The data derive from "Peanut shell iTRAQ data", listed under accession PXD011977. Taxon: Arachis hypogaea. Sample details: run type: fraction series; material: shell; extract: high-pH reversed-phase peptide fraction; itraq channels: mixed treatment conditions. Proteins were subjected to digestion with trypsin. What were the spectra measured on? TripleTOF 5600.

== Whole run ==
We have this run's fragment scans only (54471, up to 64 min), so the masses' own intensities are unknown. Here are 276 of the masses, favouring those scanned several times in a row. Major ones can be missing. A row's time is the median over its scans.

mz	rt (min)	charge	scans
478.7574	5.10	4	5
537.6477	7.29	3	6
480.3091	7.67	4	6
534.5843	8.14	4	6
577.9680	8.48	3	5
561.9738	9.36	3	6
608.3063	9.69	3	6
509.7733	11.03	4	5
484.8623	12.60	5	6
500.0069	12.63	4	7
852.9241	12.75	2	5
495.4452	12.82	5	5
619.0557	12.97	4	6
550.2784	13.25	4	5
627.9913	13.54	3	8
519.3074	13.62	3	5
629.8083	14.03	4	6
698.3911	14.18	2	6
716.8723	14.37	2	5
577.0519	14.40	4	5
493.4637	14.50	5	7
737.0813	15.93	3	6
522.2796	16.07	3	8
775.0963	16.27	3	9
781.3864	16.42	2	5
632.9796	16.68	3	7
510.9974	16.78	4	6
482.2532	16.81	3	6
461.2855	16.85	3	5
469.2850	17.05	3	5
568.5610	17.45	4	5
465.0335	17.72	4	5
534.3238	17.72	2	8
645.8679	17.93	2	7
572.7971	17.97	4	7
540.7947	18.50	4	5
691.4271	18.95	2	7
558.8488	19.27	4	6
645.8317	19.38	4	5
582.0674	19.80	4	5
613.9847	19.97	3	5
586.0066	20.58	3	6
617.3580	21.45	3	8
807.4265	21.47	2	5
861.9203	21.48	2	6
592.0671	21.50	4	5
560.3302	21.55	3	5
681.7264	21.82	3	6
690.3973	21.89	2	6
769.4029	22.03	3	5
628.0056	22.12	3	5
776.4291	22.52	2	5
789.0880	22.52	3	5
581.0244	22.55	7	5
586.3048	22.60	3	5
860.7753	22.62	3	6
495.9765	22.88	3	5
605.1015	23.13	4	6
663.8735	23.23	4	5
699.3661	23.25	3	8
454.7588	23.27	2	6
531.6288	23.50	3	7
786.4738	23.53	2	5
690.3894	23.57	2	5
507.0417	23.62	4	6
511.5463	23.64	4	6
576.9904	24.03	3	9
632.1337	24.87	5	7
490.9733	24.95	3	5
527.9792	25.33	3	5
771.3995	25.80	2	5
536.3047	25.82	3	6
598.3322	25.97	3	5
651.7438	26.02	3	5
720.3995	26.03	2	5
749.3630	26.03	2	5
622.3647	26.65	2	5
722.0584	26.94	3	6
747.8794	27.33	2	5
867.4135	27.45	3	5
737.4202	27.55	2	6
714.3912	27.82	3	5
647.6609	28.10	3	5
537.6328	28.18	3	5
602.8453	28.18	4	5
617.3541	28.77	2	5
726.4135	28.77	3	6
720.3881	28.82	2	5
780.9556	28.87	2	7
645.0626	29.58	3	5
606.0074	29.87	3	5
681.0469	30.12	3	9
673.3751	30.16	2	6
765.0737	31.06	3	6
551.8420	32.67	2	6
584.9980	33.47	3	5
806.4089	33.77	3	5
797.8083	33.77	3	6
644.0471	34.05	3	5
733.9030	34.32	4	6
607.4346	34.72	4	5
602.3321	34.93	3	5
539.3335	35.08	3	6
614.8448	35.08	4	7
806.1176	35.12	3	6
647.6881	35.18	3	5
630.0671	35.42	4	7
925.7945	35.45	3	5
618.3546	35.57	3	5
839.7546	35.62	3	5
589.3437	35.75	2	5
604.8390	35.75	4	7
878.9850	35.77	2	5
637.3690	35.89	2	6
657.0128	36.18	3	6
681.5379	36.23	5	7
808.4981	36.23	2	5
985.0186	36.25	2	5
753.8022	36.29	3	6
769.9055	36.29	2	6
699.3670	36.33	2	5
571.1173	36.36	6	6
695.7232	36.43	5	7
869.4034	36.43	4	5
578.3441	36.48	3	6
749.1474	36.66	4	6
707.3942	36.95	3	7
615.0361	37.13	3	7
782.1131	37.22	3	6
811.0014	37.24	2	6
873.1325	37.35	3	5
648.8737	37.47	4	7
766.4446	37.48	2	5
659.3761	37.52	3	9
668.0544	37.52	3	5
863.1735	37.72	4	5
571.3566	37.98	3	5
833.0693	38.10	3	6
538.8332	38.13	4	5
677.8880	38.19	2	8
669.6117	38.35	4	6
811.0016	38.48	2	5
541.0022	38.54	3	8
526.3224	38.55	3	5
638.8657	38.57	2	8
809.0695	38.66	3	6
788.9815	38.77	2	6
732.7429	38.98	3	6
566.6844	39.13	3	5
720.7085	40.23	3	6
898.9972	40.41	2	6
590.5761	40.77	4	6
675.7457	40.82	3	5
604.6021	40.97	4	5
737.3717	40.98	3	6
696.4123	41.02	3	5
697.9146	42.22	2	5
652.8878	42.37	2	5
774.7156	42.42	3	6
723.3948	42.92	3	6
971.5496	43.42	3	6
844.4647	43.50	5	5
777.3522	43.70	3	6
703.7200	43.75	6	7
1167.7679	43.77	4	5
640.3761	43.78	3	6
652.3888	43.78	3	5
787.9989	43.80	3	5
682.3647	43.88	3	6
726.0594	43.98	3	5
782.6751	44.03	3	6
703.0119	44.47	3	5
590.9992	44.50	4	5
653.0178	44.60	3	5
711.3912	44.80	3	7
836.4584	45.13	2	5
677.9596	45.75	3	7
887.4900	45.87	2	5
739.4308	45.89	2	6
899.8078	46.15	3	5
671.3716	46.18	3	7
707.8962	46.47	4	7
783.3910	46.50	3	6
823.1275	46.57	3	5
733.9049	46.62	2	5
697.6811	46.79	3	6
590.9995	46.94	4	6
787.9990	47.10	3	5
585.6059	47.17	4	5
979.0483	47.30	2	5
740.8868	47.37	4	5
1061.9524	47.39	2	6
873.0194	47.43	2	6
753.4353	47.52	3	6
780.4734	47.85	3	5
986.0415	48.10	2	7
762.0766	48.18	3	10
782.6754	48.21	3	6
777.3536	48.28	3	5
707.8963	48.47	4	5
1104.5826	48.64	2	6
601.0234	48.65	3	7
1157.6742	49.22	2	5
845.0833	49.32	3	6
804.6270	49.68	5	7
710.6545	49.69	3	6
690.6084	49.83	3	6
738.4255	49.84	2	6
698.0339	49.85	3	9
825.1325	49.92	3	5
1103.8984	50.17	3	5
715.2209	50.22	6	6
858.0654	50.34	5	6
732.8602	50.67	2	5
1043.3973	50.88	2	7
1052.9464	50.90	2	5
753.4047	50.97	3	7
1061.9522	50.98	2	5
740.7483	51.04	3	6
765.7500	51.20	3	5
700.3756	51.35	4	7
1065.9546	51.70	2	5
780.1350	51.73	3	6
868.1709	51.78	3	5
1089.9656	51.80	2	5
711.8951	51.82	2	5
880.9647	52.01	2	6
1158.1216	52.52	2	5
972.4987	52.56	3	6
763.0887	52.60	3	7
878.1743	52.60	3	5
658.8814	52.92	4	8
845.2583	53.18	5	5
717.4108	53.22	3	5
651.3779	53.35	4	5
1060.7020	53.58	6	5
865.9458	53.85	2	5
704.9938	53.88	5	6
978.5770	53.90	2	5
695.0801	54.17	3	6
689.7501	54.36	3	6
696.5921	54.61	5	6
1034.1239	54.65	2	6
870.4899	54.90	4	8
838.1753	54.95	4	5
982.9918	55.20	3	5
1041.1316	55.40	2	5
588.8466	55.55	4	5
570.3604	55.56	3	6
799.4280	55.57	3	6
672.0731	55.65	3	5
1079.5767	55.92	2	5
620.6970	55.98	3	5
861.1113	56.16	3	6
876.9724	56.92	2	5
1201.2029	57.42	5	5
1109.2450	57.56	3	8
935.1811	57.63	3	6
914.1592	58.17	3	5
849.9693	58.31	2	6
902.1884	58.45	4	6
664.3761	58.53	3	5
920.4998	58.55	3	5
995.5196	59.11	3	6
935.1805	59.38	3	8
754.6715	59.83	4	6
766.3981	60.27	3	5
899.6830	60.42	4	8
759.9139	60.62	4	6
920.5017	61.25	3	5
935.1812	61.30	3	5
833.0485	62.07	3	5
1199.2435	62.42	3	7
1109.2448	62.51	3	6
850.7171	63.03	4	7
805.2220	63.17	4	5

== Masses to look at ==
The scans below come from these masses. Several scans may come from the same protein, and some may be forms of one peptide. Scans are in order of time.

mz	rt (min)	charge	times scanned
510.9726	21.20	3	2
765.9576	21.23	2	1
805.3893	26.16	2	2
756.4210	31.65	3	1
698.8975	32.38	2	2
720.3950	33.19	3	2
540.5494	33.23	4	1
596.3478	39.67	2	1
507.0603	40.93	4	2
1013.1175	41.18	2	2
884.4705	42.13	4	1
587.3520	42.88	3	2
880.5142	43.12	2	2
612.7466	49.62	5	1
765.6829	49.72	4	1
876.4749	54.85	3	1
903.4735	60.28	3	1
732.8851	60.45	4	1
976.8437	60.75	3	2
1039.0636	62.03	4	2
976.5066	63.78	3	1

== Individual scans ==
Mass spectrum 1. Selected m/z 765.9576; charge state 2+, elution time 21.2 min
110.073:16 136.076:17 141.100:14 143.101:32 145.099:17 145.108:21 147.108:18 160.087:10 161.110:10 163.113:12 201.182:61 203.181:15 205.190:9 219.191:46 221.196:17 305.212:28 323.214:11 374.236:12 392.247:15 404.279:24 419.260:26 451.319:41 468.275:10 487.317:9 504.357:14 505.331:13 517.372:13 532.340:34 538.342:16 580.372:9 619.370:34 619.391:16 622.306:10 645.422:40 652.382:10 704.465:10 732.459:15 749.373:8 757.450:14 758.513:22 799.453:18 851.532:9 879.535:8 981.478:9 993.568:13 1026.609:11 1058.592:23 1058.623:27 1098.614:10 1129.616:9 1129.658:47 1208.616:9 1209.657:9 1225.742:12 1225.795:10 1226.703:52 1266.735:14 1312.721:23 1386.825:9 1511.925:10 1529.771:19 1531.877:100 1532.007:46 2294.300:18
Proposed peptide: [iTRAQ8plex]-SLNIFNSK[iTRAQ8plex], confident
Peak labels: 305.21 intact tag; 392.25 b1; 451.32 y1; 487.32 b2-H2O; 505.33 b2; 538.34 y2; 619.37 b3; 652.38 y3; 704.47 a4; 732.46 b4; 757.45 precursor-NH3^2+; 799.45 y4; 851.53 a5; 879.54 b5; 993.57 b6

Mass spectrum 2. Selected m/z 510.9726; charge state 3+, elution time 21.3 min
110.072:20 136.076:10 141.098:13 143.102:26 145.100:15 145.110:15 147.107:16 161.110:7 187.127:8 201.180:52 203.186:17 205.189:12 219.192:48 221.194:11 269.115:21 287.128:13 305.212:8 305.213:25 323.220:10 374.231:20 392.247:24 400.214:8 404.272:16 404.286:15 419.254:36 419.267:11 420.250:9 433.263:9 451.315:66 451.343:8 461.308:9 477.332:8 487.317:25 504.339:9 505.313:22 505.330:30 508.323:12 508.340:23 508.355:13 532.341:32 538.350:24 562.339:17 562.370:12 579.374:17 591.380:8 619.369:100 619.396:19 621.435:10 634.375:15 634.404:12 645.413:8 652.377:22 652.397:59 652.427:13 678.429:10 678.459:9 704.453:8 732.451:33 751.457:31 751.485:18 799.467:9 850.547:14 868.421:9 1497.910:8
Same neutral mass as scan 1, in a different charge state and at about the same time. Recurring here: scan 1's b1, b2, b3, b4, y1, y2, y3 and y4.
Proposed peptide: [iTRAQ8plex]-SLNIFNSK[iTRAQ8plex], confident
Peak labels: 305.21 intact tag; 392.25 b1; 451.32 y1; 477.33 a2; 487.32 b2-H2O; 505.33 b2; 538.35 y2; 591.38 a3; 619.37 b3; 634.38 y3-H2O; 652.40 y3; 732.45 b4; 799.47 y4

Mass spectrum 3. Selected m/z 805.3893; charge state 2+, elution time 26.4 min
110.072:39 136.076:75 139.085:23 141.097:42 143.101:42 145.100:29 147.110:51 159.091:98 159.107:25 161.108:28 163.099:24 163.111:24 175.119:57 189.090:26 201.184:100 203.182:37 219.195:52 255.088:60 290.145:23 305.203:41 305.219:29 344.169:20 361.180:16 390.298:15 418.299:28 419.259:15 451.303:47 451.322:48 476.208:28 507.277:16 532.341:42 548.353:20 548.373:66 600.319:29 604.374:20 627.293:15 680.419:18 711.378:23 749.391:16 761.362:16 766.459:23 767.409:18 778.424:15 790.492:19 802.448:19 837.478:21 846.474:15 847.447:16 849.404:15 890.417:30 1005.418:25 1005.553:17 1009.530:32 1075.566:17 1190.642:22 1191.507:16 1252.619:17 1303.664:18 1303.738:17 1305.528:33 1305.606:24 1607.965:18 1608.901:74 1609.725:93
Proposed peptide: [iTRAQ8plex]-NWDEWVGEDR, confident
Peak labels: 159.09 immonium W; 175.12 y1; 290.15 y2; 419.26 b1; 476.21 y4; 761.36 y6; 849.40 b4; 890.42 y7; 1005.42 y8; 1191.51 y9

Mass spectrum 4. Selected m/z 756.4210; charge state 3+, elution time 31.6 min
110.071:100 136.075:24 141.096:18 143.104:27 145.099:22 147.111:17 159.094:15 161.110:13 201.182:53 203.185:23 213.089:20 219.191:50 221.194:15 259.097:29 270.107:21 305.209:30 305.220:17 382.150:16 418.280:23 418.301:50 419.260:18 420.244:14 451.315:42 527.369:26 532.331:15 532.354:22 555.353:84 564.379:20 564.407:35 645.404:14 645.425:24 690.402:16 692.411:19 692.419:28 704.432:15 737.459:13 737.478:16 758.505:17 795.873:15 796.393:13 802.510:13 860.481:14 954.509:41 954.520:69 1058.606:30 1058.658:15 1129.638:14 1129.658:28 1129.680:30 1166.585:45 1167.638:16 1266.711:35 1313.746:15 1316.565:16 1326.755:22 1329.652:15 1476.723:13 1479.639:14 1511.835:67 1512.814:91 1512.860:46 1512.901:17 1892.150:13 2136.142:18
Proposed peptide: [iTRAQ8plex]-LHHFDPDYFNIK[iTRAQ8plex]I, confident
Peak labels: 110.07 immonium H; 136.08 immonium Y; 418.30 b1; 420.24 b4^2+; 527.37 a2; 555.35 b2; 564.41 y2; 692.41 b3; 795.87 b10^2+; 954.51 b5; 1166.59 b7; 1313.75 y8; 1329.65 b8; 1476.72 b9; 2136.14 b12

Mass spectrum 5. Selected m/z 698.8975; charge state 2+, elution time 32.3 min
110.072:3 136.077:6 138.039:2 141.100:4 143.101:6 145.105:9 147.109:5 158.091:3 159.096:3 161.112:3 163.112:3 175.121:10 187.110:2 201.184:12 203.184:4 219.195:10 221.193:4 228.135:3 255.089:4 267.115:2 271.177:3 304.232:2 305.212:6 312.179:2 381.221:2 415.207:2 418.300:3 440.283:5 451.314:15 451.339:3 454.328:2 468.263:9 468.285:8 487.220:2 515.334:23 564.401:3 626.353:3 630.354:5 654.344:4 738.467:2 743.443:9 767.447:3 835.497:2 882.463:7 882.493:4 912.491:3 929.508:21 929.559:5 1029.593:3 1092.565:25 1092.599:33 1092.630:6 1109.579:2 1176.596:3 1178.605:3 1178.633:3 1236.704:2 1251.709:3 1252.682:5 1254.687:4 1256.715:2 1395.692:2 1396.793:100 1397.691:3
Proposed peptide: [iTRAQ8plex]-YWIDVQLR, confident
Peak labels: 136.08 immonium Y; 158.09 y1-NH3; 175.12 y1; 271.18 y2-NH3; 305.21 intact tag; 440.28 a1; 468.29 b1; 515.33 y4; 626.35 a2; 630.35 y5; 654.34 b2; 743.44 y6; 767.45 b3; 882.46 b4; 912.49 y7-NH3; 929.51 y7; 1092.57 b6-NH3; 1109.58 b6; 1396.79 precursor

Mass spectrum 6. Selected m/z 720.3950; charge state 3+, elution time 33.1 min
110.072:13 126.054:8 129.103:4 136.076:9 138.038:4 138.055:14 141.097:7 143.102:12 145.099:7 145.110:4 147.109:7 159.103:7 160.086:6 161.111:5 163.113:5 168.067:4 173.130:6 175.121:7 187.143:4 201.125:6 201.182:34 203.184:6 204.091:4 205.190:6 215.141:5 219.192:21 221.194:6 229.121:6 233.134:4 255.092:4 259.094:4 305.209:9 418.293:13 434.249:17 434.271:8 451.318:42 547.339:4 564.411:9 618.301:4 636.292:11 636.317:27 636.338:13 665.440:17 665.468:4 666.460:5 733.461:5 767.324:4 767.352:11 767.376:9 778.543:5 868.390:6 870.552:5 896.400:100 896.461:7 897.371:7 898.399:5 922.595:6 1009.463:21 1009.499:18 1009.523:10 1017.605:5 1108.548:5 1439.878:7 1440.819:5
Proposed peptide: [iTRAQ8plex]-ESDMEIVEGSITLK[iTRAQ8plex], confident
Peak labels: 434.25 b1; 451.32 y1; 564.41 y2; 618.30 b3-H2O; 636.32 b3; 665.44 y3; 767.35 b4; 778.54 y4; 896.40 b5; 922.60 y6; 1009.50 b6; 1108.55 b7

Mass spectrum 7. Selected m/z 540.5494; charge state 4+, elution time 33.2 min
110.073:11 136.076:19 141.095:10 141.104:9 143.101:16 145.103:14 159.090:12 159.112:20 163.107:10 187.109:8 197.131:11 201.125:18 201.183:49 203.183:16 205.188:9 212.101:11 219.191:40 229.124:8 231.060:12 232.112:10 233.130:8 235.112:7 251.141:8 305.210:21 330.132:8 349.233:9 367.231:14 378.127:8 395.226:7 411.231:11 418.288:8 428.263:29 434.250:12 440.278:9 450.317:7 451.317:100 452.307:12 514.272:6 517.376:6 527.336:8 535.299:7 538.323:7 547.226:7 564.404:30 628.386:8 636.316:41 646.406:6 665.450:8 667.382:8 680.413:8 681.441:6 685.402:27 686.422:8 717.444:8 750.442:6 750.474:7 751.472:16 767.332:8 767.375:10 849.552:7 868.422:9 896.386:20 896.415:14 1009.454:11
Same neutral mass as scan 6, in a different charge state and at about the same time. The peaks in common include that scan's b1, b3, b5, y1, y2 and y3.
Proposed peptide: [iTRAQ8plex]-ESDMEIVEGSITLK[iTRAQ8plex], fairly confident
Peak labels: 305.21 intact tag; 434.25 b1; 451.32 y1; 564.40 y2; 636.32 b3; 665.45 y3; 896.39 b5

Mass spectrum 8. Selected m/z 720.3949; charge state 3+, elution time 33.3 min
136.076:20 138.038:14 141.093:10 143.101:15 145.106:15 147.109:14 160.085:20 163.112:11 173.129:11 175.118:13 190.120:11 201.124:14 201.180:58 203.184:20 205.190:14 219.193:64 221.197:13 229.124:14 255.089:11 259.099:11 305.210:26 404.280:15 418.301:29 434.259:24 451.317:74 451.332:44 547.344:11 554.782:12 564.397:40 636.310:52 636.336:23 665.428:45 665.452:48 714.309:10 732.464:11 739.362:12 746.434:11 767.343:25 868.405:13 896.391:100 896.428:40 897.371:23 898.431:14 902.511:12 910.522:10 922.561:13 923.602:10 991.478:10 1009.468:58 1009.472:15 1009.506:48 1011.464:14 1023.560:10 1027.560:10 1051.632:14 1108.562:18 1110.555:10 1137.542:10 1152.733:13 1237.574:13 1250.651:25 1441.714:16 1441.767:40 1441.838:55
Same precursor as scan 6 and at about the same time. The peaks in common include scan 6's b1, b3, b4, b5, b7, y1, y2 and y3.
Proposed peptide: [iTRAQ8plex]-ESDMEIVEGSITLK[iTRAQ8plex], confident
Peak labels: 305.21 intact tag; 434.26 b1; 451.32 y1; 564.40 y2; 636.31 b3; 665.45 y3; 767.34 b4; 896.39 b5; 991.48 b6-H2O; 1009.47 b6; 1051.63 y7; 1108.56 b7; 1237.57 b8

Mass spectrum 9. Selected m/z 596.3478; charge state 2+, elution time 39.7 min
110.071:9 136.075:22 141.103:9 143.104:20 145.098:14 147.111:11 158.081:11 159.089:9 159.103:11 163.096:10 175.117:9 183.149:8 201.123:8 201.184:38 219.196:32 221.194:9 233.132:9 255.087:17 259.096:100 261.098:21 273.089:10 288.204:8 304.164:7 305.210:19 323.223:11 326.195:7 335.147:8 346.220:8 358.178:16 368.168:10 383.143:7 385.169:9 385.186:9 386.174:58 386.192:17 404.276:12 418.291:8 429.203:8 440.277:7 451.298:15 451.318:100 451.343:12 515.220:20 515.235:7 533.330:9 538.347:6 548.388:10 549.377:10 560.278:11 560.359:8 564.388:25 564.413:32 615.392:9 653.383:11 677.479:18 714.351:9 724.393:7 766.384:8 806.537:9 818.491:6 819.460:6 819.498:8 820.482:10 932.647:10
Proposed peptide: [Acetyl]-SQQELLK[iTRAQ8plex], fairly confident
Peak labels: 358.18 a3; 368.17 b3-H2O; 386.17 b3; 451.32 y1; 515.22 b4; 564.41 y2; 677.48 y3; 806.54 y4

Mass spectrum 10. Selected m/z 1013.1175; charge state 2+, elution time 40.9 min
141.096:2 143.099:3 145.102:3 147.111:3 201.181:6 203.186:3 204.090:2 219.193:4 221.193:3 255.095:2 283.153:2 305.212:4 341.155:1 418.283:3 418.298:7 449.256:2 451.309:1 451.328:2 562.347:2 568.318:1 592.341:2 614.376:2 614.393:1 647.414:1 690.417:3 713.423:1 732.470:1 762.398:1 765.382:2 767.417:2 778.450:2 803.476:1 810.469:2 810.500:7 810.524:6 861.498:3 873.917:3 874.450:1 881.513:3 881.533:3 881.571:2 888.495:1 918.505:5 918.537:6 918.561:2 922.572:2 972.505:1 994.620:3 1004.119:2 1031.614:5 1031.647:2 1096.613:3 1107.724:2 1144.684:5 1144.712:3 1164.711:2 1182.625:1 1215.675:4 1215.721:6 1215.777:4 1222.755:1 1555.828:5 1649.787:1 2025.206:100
Proposed peptide: [iTRAQ8plex]-LGSQLDILAPVK[iTRAQ8plex]Y, confident
Peak labels: 305.21 intact tag; 418.30 b1; 562.35 b3; 614.38 y2; 690.42 b4; 810.50 y4; 881.53 y5; 918.51 b6; 922.57 b12^2+; 994.62 y6; 1004.12 precursor-H2O^2+; 1031.61 b7; 1107.72 y7; 1144.68 b8; 1215.72 b9; 1222.76 y8; 2025.21 precursor

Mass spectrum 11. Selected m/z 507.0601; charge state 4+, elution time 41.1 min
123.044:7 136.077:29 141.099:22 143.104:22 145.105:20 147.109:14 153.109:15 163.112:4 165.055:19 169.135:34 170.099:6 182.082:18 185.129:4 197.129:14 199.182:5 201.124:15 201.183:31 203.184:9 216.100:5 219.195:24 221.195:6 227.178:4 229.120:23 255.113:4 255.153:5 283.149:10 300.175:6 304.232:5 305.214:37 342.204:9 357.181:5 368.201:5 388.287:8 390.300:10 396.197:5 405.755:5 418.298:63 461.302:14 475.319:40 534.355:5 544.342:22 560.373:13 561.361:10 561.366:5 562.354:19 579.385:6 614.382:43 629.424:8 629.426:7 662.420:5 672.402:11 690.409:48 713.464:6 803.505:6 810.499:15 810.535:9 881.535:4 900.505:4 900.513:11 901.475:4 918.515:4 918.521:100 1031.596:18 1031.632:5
Same neutral mass as scan 10, at another charge and at about the same time. Shared peaks include scan 10's b1, b3, b4, b6, b7, y2, y4 and y5.
Proposed peptide: [iTRAQ8plex]-LGSQLDILAPVK[iTRAQ8plex]Y, confident
Peak labels: 136.08 immonium Y; 169.14 internal-PV-CO; 182.08 y1; 185.13 internal-LA; 197.13 internal-PV; 199.18 internal-IL-CO; 201.12 internal-LD-CO; 216.10 internal-SQ; 227.18 internal-IL; 229.12 internal-LD; 305.21 intact tag; 342.20 internal-LDI; 390.30 a1; 405.76 y4^2+; 418.30 b1; 475.32 b2; 534.36 a3; 544.34 b3-H2O; 562.35 b3; 614.38 y2; 629.43 internal-PVK[iTRAQ8plex]; 672.40 b4-H2O; 690.41 b4; 713.46 y3; 803.51 b5; 810.50 y4; 881.54 y5; 900.51 b6-H2O; 918.52 b6; 1031.60 b7

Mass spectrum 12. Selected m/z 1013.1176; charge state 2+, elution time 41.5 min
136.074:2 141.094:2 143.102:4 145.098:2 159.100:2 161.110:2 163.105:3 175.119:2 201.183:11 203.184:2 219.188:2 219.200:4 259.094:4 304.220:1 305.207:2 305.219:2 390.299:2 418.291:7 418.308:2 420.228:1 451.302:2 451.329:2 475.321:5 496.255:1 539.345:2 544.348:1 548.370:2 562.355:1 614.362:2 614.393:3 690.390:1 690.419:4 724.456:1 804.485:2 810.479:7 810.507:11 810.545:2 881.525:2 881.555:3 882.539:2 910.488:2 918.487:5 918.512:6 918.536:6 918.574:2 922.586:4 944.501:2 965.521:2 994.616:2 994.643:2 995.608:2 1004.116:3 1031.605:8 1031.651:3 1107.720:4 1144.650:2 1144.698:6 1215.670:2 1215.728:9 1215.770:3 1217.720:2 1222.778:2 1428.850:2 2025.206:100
The same precursor as scan 10. The peaks in common include scan 10's b7, b8, b9, b12^2+, y4, y5, y6 and y7.
Proposed peptide: [iTRAQ8plex]-LGSQLDILAPVK[iTRAQ8plex]Y, confident
Peak labels: 136.07 immonium Y; 390.30 a1; 418.29 b1; 475.32 b2; 544.35 b3-H2O; 562.36 b3; 614.39 y2; 690.42 b4; 804.49 y12^2+; 810.51 y4; 881.53 y5; 918.51 b6; 922.59 b12^2+; 994.62 y6; 1004.12 precursor-H2O^2+; 1031.61 b7; 1107.72 y7; 1144.70 b8; 1215.73 b9

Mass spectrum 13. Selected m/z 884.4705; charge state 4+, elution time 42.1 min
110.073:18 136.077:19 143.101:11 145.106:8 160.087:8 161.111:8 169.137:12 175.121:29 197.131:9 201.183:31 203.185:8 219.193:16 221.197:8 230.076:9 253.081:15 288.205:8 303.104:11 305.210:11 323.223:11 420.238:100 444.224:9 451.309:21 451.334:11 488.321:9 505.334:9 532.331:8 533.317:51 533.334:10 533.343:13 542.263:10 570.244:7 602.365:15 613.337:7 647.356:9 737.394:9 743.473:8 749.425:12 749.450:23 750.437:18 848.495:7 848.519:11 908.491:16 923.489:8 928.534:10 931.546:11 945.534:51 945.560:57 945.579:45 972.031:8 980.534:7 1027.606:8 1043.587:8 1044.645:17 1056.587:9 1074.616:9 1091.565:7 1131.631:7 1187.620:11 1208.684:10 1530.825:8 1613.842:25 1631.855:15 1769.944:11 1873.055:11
Proposed peptide: [iTRAQ8plex]-DIPLSTIYHEGTLQSVSSNNQPVFNTVLR picked at isotope +1, leaning; [iTRAQ8plex]-DIPLSTIYHEGTLQSVSSNN[Deamidated]QPVFNTVLR, doubtful; [iTRAQ8plex]-DIPLSTIYHEGTLQSVSSN[Deamidated]NQPVFNTVLR, doubtful; [iTRAQ8plex]-DIPLSTIYHEGTLQSVSSNNQ[Deamidated]PVFNTVLR, doubtful
Peak labels, taking the likeliest candidate: 110.07 immonium H; 136.08 immonium Y; 175.12 y1; 197.13 internal-PV; 288.21 y2; 420.24 b1; 488.32 y4; 505.33 a2; 533.32 b2; 602.37 y5; 737.39 b10^2+; 743.47 b4; 749.43 y6; 848.50 y7; 928.53 y8-NH3; 931.55 b6; 945.56 y8; 972.03 b15-NH3^2+; 980.53 b15^2+; 1044.65 b7; 1056.59 y9-NH3; 1530.83 b11; 1613.84 b12-H2O; 1631.86 b12

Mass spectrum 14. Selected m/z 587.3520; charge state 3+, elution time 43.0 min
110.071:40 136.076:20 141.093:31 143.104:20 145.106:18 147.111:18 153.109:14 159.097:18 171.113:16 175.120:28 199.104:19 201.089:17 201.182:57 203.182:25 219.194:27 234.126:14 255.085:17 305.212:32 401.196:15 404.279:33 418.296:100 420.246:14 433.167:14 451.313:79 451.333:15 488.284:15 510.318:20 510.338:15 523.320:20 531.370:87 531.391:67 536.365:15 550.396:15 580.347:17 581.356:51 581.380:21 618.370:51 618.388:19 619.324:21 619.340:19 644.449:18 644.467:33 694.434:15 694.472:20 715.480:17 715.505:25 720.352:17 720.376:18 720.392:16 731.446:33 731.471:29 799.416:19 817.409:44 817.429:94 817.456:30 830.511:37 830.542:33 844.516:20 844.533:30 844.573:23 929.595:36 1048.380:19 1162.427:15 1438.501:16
Proposed peptide: [iTRAQ8plex]-ILIAEVPTMAIER, confident
Peak labels: 175.12 y1; 305.21 intact tag; 418.30 b1; 488.28 y4; 531.39 b2; 581.36 precursor-H2O^3+; 619.32 y5; 644.47 b3; 715.51 b4; 720.38 y6; 799.42 y7-H2O; 817.43 y7; 844.53 b5

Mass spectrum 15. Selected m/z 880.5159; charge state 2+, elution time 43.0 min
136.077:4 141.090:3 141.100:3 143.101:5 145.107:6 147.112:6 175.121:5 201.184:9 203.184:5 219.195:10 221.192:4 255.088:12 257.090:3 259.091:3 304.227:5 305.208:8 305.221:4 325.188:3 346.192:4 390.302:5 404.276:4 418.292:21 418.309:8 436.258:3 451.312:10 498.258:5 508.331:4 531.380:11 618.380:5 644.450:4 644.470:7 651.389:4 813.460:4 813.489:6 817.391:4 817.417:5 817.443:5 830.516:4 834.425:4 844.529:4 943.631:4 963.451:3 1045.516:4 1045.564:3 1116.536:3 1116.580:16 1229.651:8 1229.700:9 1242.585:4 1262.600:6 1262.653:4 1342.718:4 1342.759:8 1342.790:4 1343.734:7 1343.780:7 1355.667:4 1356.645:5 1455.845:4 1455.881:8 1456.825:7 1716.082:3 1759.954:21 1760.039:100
The same neutral mass as scan 14, at another charge and at about the same time. Shared peaks include that scan's b1, b2, b3, b5, y1 and y7.
Proposed peptide: [iTRAQ8plex]-ILIAEVPTMAIER, confident
Peak labels: 175.12 y1; 390.30 a1; 418.29 b1; 531.38 b2; 644.47 b3; 817.42 y7; 844.53 b5; 943.63 b6; 1045.52 y9; 1116.58 y10; 1229.65 y11; 1342.76 y12; 1343.78 b10

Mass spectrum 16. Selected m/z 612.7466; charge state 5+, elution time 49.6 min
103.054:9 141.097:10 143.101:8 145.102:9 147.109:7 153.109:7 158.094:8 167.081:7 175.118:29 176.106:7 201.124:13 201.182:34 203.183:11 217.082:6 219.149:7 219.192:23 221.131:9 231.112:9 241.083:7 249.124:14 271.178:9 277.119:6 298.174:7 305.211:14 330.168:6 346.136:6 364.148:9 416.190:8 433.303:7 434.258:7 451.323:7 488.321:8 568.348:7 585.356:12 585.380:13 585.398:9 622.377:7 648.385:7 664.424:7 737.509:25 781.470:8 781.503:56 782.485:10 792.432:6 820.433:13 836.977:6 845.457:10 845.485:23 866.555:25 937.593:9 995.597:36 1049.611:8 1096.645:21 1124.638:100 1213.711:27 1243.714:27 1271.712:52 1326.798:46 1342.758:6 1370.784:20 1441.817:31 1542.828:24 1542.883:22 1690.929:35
Proposed peptide: [iTRAQ8plex]-K[iTRAQ8plex]EEEFVFTDIFERPVPSLLR, confident
Peak labels: 158.09 y1-NH3; 175.12 y1; 201.12 internal-SL; 217.08 internal-TD; 221.13 internal-FT-CO; 231.11 internal-FT-H2O; 249.12 internal-FT; 271.18 y2-NH3; 277.12 internal-EF; 305.21 intact tag; 330.17 internal-TDI; 364.15 internal-FTD; 488.32 y4; 568.35 y5-NH3; 585.38 y5; 737.51 b1; 781.50 y7; 845.46 y14^2+; 866.56 b2; 937.59 y8; 995.60 b3; 1049.61 y9-NH3; 1096.65 a4; 1124.64 b4; 1213.71 y10; 1243.71 a5; 1271.71 b5; 1326.80 y11; 1370.78 b6; 1441.82 y12; 1542.88 y13

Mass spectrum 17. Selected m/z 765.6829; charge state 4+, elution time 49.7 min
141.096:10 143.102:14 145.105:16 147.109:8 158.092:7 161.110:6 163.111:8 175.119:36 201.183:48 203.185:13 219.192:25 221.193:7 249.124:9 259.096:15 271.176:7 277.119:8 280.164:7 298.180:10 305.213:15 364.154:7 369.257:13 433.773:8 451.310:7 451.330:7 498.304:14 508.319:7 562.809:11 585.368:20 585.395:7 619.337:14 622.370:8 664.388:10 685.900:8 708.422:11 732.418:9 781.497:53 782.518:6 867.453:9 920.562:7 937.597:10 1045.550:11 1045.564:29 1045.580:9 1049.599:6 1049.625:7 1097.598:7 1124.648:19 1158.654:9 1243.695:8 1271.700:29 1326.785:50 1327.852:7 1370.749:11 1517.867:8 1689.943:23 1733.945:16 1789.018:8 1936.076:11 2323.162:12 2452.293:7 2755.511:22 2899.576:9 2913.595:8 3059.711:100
The same neutral mass as scan 16, in a different charge state and at about the same time. The peaks in common include scan 16's b4, b5, y1, y5, y7, y8 and y11.
Proposed peptide: [iTRAQ8plex]-K[iTRAQ8plex]EEEFVFTDIFERPVPSLLR, confident
Peak labels: 158.09 y1-NH3; 175.12 y1; 249.12 internal-FT; 259.10 internal-EE; 271.18 y2-NH3; 277.12 internal-EF; 280.16 internal-PSL-H2O; 298.18 internal-PSL; 305.21 intact tag; 364.15 internal-FTD; 369.26 b1^2+; 433.77 b2^2+; 498.30 b3^2+; 585.37 y5; 685.90 b6^2+; 781.50 y7; 867.45 b9^2+; 920.56 y8-NH3; 937.60 y8; 1049.60 y9-NH3; 1097.60 y18^2+; 1124.65 b4; 1271.70 b5; 1326.79 y11; 1517.87 b7; 1689.94 y14; 1733.95 b9; 1789.02 y15; 1936.08 y16; 2323.16 y19; 2755.51 b18-NH3; 3059.71 precursor
Probable second peptide in the scan: [iTRAQ8plex]-ADQIQNAILTTIAEGK[iTRAQ8plex]/3 at m/z 765.44, with 619.34 b3; 708.42 y4; 732.42 b4; 1045.56 b7

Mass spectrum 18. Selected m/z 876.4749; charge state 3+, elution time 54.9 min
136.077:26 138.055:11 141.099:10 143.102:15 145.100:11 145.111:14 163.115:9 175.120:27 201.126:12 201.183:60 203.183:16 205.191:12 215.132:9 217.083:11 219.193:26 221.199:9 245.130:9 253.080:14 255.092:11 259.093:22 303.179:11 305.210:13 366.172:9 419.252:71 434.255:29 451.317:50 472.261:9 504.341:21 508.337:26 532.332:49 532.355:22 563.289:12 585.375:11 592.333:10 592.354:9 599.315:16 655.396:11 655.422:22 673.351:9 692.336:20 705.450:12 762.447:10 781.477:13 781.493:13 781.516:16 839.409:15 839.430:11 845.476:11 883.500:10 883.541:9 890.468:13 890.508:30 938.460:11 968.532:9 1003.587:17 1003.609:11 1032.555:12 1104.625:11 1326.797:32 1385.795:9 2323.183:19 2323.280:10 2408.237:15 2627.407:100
Compared with scan 16, this peptide measures about 432.29 Da lighter. Recurring here: that scan's y1, y5, y7, y11 and y14^2+. Shifted by that mass: scan 16's b2 to 434.26 (b1 here), b4 to 692.34 (b3 here), b5 to 839.41 (b4 here).
Proposed peptide: [iTRAQ8plex]-EEEFVFTDIFERPVPSLLR, confident
Peak labels: 175.12 y1; 305.21 intact tag; 434.26 b1; 563.29 b2; 585.38 y5; 655.40 y11-NH3^2+; 692.34 b3; 781.49 y7; 839.41 b4; 845.48 y14^2+; 938.46 b5; 968.53 y16^2+; 1326.80 y11; 2323.18 b17-NH3; 2627.41 precursor

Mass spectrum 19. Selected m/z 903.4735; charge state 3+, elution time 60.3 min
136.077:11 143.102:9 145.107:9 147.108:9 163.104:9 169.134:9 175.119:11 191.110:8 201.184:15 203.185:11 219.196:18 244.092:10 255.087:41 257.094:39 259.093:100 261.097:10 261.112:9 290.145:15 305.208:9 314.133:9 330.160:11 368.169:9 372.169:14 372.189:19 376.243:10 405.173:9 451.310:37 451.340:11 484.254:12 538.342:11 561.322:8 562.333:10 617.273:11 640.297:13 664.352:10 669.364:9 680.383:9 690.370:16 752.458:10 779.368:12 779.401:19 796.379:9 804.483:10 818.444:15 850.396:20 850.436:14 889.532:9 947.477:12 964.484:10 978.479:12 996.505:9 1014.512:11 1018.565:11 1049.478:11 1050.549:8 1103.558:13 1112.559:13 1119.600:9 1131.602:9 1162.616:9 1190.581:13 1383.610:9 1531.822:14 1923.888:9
Proposed peptide: [iTRAQ8plex]-ATEPQM[Oxidation]VLFN[Deamidated]IYDDWLK[iTRAQ8plex], doubtful; [iTRAQ8plex]-HILSFSQLESGPARFHDGYSR, doubtful
Peak labels, taking the likeliest candidate: 136.08 immonium Y; 376.24 b1; 451.31 y1; 978.48 b6

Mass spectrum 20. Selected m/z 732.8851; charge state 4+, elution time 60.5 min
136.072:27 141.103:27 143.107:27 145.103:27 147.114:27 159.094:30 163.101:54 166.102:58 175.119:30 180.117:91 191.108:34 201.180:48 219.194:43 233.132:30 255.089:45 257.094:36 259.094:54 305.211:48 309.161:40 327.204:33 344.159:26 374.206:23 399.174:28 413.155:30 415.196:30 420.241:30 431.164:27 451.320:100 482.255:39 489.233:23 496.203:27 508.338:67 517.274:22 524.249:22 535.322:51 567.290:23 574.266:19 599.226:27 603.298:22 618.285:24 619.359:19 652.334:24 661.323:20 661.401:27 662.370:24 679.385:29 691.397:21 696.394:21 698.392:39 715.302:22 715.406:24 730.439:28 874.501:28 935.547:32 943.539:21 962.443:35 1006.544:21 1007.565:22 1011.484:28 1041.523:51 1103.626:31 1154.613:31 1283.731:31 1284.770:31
Proposed peptide: [iTRAQ8plex]-VMYVEDIAEGLENGPAALVGLYSGR picked at isotope +1, tentative; [iTRAQ8plex]-VMYVEDIAEGLEN[Deamidated]GPAALVGLYSGR, doubtful
Peak labels, taking the likeliest candidate: 175.12 y1; 305.21 intact tag; 535.32 b2; 652.33 y6; 698.39 b3; 935.55 y9; 1041.52 b6; 1103.63 y11; 1154.61 b7

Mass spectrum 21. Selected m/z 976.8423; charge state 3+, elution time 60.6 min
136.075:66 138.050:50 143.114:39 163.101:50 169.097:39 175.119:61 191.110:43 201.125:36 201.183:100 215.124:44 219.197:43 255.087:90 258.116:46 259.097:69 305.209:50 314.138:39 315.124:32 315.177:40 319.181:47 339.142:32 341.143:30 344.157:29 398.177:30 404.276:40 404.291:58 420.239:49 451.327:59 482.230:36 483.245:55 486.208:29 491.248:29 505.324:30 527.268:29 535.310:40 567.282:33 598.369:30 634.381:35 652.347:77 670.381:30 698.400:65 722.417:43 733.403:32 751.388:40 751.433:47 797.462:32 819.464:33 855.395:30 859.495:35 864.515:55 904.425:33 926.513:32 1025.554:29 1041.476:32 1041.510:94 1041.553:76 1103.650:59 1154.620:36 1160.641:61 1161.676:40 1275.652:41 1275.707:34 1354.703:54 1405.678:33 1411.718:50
Proposed peptide: [iTRAQ8plex]-VMYVEDIAEGLEN[Deamidated]GPAALVGLYSGR, leaning; [iTRAQ8plex]-VMYVEDIAEGLENGPAALVGLYSGR picked at isotope +1, doubtful
Peak labels, taking the likeliest candidate: 136.08 immonium Y; 175.12 y1; 404.28 b1; 482.23 y4; 652.35 y6; 670.38 a3; 733.40 y7-H2O; 797.46 b4; 926.51 b5; 1041.51 b6; 1154.62 b7; 1160.64 y12; 1275.65 y13; 1354.70 b9; 1411.72 b10

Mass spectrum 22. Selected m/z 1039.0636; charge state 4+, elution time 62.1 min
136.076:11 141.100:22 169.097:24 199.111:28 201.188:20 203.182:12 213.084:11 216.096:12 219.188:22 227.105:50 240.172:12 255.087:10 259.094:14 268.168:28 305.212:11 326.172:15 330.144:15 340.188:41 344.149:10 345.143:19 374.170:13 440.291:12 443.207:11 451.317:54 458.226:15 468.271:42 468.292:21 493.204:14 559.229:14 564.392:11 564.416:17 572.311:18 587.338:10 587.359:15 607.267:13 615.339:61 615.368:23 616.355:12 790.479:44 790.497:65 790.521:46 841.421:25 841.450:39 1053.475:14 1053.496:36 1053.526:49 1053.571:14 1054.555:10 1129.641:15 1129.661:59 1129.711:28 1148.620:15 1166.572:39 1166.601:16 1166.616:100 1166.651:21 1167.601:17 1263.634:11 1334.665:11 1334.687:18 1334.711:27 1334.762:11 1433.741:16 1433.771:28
Proposed peptide: [iTRAQ8plex]-YFPEPDLPAVILSQEYVDDIQSSLPELPEIK[iTRAQ8plex], fairly confident
Peak labels: 136.08 immonium Y; 305.21 intact tag; 326.17 internal-PDL; 340.19 internal-LPE; 374.17 internal-FPE; 451.32 y1; 458.23 internal-LSQE; 468.27 b1; 564.39 y2; 587.36 a2; 615.34 b2; 790.50 y4; 841.45 b4; 1053.53 b6; 1129.66 y7; 1166.60 b7; 1167.60 b7 isotope; 1263.63 b8; 1334.69 b9; 1433.77 b10

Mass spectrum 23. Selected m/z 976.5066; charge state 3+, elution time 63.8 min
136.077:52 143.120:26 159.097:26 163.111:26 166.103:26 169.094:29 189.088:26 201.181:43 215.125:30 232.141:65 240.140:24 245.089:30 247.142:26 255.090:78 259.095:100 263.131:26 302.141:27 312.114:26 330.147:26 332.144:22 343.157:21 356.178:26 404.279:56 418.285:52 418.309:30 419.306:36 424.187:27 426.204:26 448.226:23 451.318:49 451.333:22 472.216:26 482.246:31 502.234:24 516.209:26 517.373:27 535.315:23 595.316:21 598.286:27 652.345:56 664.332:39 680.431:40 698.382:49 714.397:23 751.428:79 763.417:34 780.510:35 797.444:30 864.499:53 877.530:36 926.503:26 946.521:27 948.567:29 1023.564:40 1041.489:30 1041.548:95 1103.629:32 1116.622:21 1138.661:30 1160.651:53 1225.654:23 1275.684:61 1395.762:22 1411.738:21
Proposed peptide: [iTRAQ8plex]-VMYVEDIAEGLENGPAALVGLYSGR, confident
Peak labels: 136.08 immonium Y; 232.14 y2; 302.14 y3-NH3; 404.28 b1; 535.32 b2; 595.32 y5; 652.35 y6; 698.38 b3; 797.44 b4; 864.50 y8; 926.50 b5; 1103.63 y11; 1160.65 y12; 1225.65 b8

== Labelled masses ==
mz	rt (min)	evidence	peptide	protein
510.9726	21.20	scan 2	[iTRAQ8plex]-SLNIFNSK[iTRAQ8plex]	Puromycin-sensitive aminopeptidase (A0A445DU18)
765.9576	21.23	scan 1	[iTRAQ8plex]-SLNIFNSK[iTRAQ8plex]	Puromycin-sensitive aminopeptidase (A0A445DU18)
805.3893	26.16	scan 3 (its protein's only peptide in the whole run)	[iTRAQ8plex]-NWDEWVGEDR	Chromo domain-containing protein (A0A445ET83) (rests on one peptide)
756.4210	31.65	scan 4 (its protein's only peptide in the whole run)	[iTRAQ8plex]-LHHFDPDYFNIK[iTRAQ8plex]I	Serine-threonine kinase receptor-associated protein (A0A444Z591) (rests on one peptide)
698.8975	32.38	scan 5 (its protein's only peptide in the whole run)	[iTRAQ8plex]-YWIDVQLR	MPN domain-containing protein (A0A445CIN5) (rests on one peptide)
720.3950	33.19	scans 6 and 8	[iTRAQ8plex]-ESDMEIVEGSITLK[iTRAQ8plex]	Enoyl reductase (ER) domain-containing protein (A0A445EIY9)
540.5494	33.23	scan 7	[iTRAQ8plex]-ESDMEIVEGSITLK[iTRAQ8plex]	Enoyl reductase (ER) domain-containing protein (A0A445EIY9)
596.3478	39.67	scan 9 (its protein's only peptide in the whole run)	[Acetyl]-SQQELLK[iTRAQ8plex]	Putative plant transposon protein domain-containing protein (A0A445A0P0) (rests on one peptide)
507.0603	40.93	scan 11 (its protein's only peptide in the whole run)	[iTRAQ8plex]-LGSQLDILAPVK[iTRAQ8plex]Y	60S ribosomal protein (A0A445E9P2) (rests on one peptide)
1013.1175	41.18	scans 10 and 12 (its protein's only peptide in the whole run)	[iTRAQ8plex]-LGSQLDILAPVK[iTRAQ8plex]Y	60S ribosomal protein (A0A445E9P2) (rests on one peptide)
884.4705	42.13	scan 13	[iTRAQ8plex]-DIPLSTIYHEGTLQSVSSNNQPVFNTVLR picked at isotope +1 (uncertain)	Puromycin-sensitive aminopeptidase (A0A445DU18)
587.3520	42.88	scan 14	[iTRAQ8plex]-ILIAEVPTMAIER	DNA-directed RNA polymerases I and III subunit RPAC1 (A0A444XJ82)
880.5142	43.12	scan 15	[iTRAQ8plex]-ILIAEVPTMAIER	DNA-directed RNA polymerases I and III subunit RPAC1 (A0A444XJ82)
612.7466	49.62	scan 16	[iTRAQ8plex]-K[iTRAQ8plex]EEEFVFTDIFERPVPSLLR	Puromycin-sensitive aminopeptidase (A0A445DU18)
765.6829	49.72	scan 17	[iTRAQ8plex]-K[iTRAQ8plex]EEEFVFTDIFERPVPSLLR	Puromycin-sensitive aminopeptidase (A0A445DU18)
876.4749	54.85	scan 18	[iTRAQ8plex]-EEEFVFTDIFERPVPSLLR	Puromycin-sensitive aminopeptidase (A0A445DU18)
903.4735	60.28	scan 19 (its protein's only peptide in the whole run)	[iTRAQ8plex]-ATEPQM[Oxidation]VLFN[Deamidated]IYDDWLK[iTRAQ8plex] (only a guess)	MPN domain-containing protein (A0A445CIN5), if the peptide is right (rests on one peptide)
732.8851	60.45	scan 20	[iTRAQ8plex]-VMYVEDIAEGLENGPAALVGLYSGR picked at isotope +1 (uncertain)	Enoyl reductase (ER) domain-containing protein (A0A445EIY9)
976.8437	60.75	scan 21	[iTRAQ8plex]-VMYVEDIAEGLEN[Deamidated]GPAALVGLYSGR (uncertain)	Enoyl reductase (ER) domain-containing protein (A0A445EIY9)
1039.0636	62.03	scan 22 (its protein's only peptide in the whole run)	[iTRAQ8plex]-YFPEPDLPAVILSQEYVDDIQSSLPELPEIK[iTRAQ8plex]	GATB (rests on one peptide)
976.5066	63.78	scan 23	[iTRAQ8plex]-VMYVEDIAEGLENGPAALVGLYSGR	Enoyl reductase (ER) domain-containing protein (A0A445EIY9)

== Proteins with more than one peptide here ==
- Scans 1, 2, 13, 16, 17 and 18: 4 peptides of Puromycin-sensitive aminopeptidase (Ahy_A03g012627, A0A445DU18). These scans cover residues 365-372, 634-662 and 666-685 of its 1022 residues.
- Scans 6, 7, 8, 20, 21 and 23: 2 peptides of Enoyl reductase (ER) domain-containing protein (Ahy_A02g009977, A0A445EIY9). These scans cover residues 303-327 and 360-373 of its 988 residues.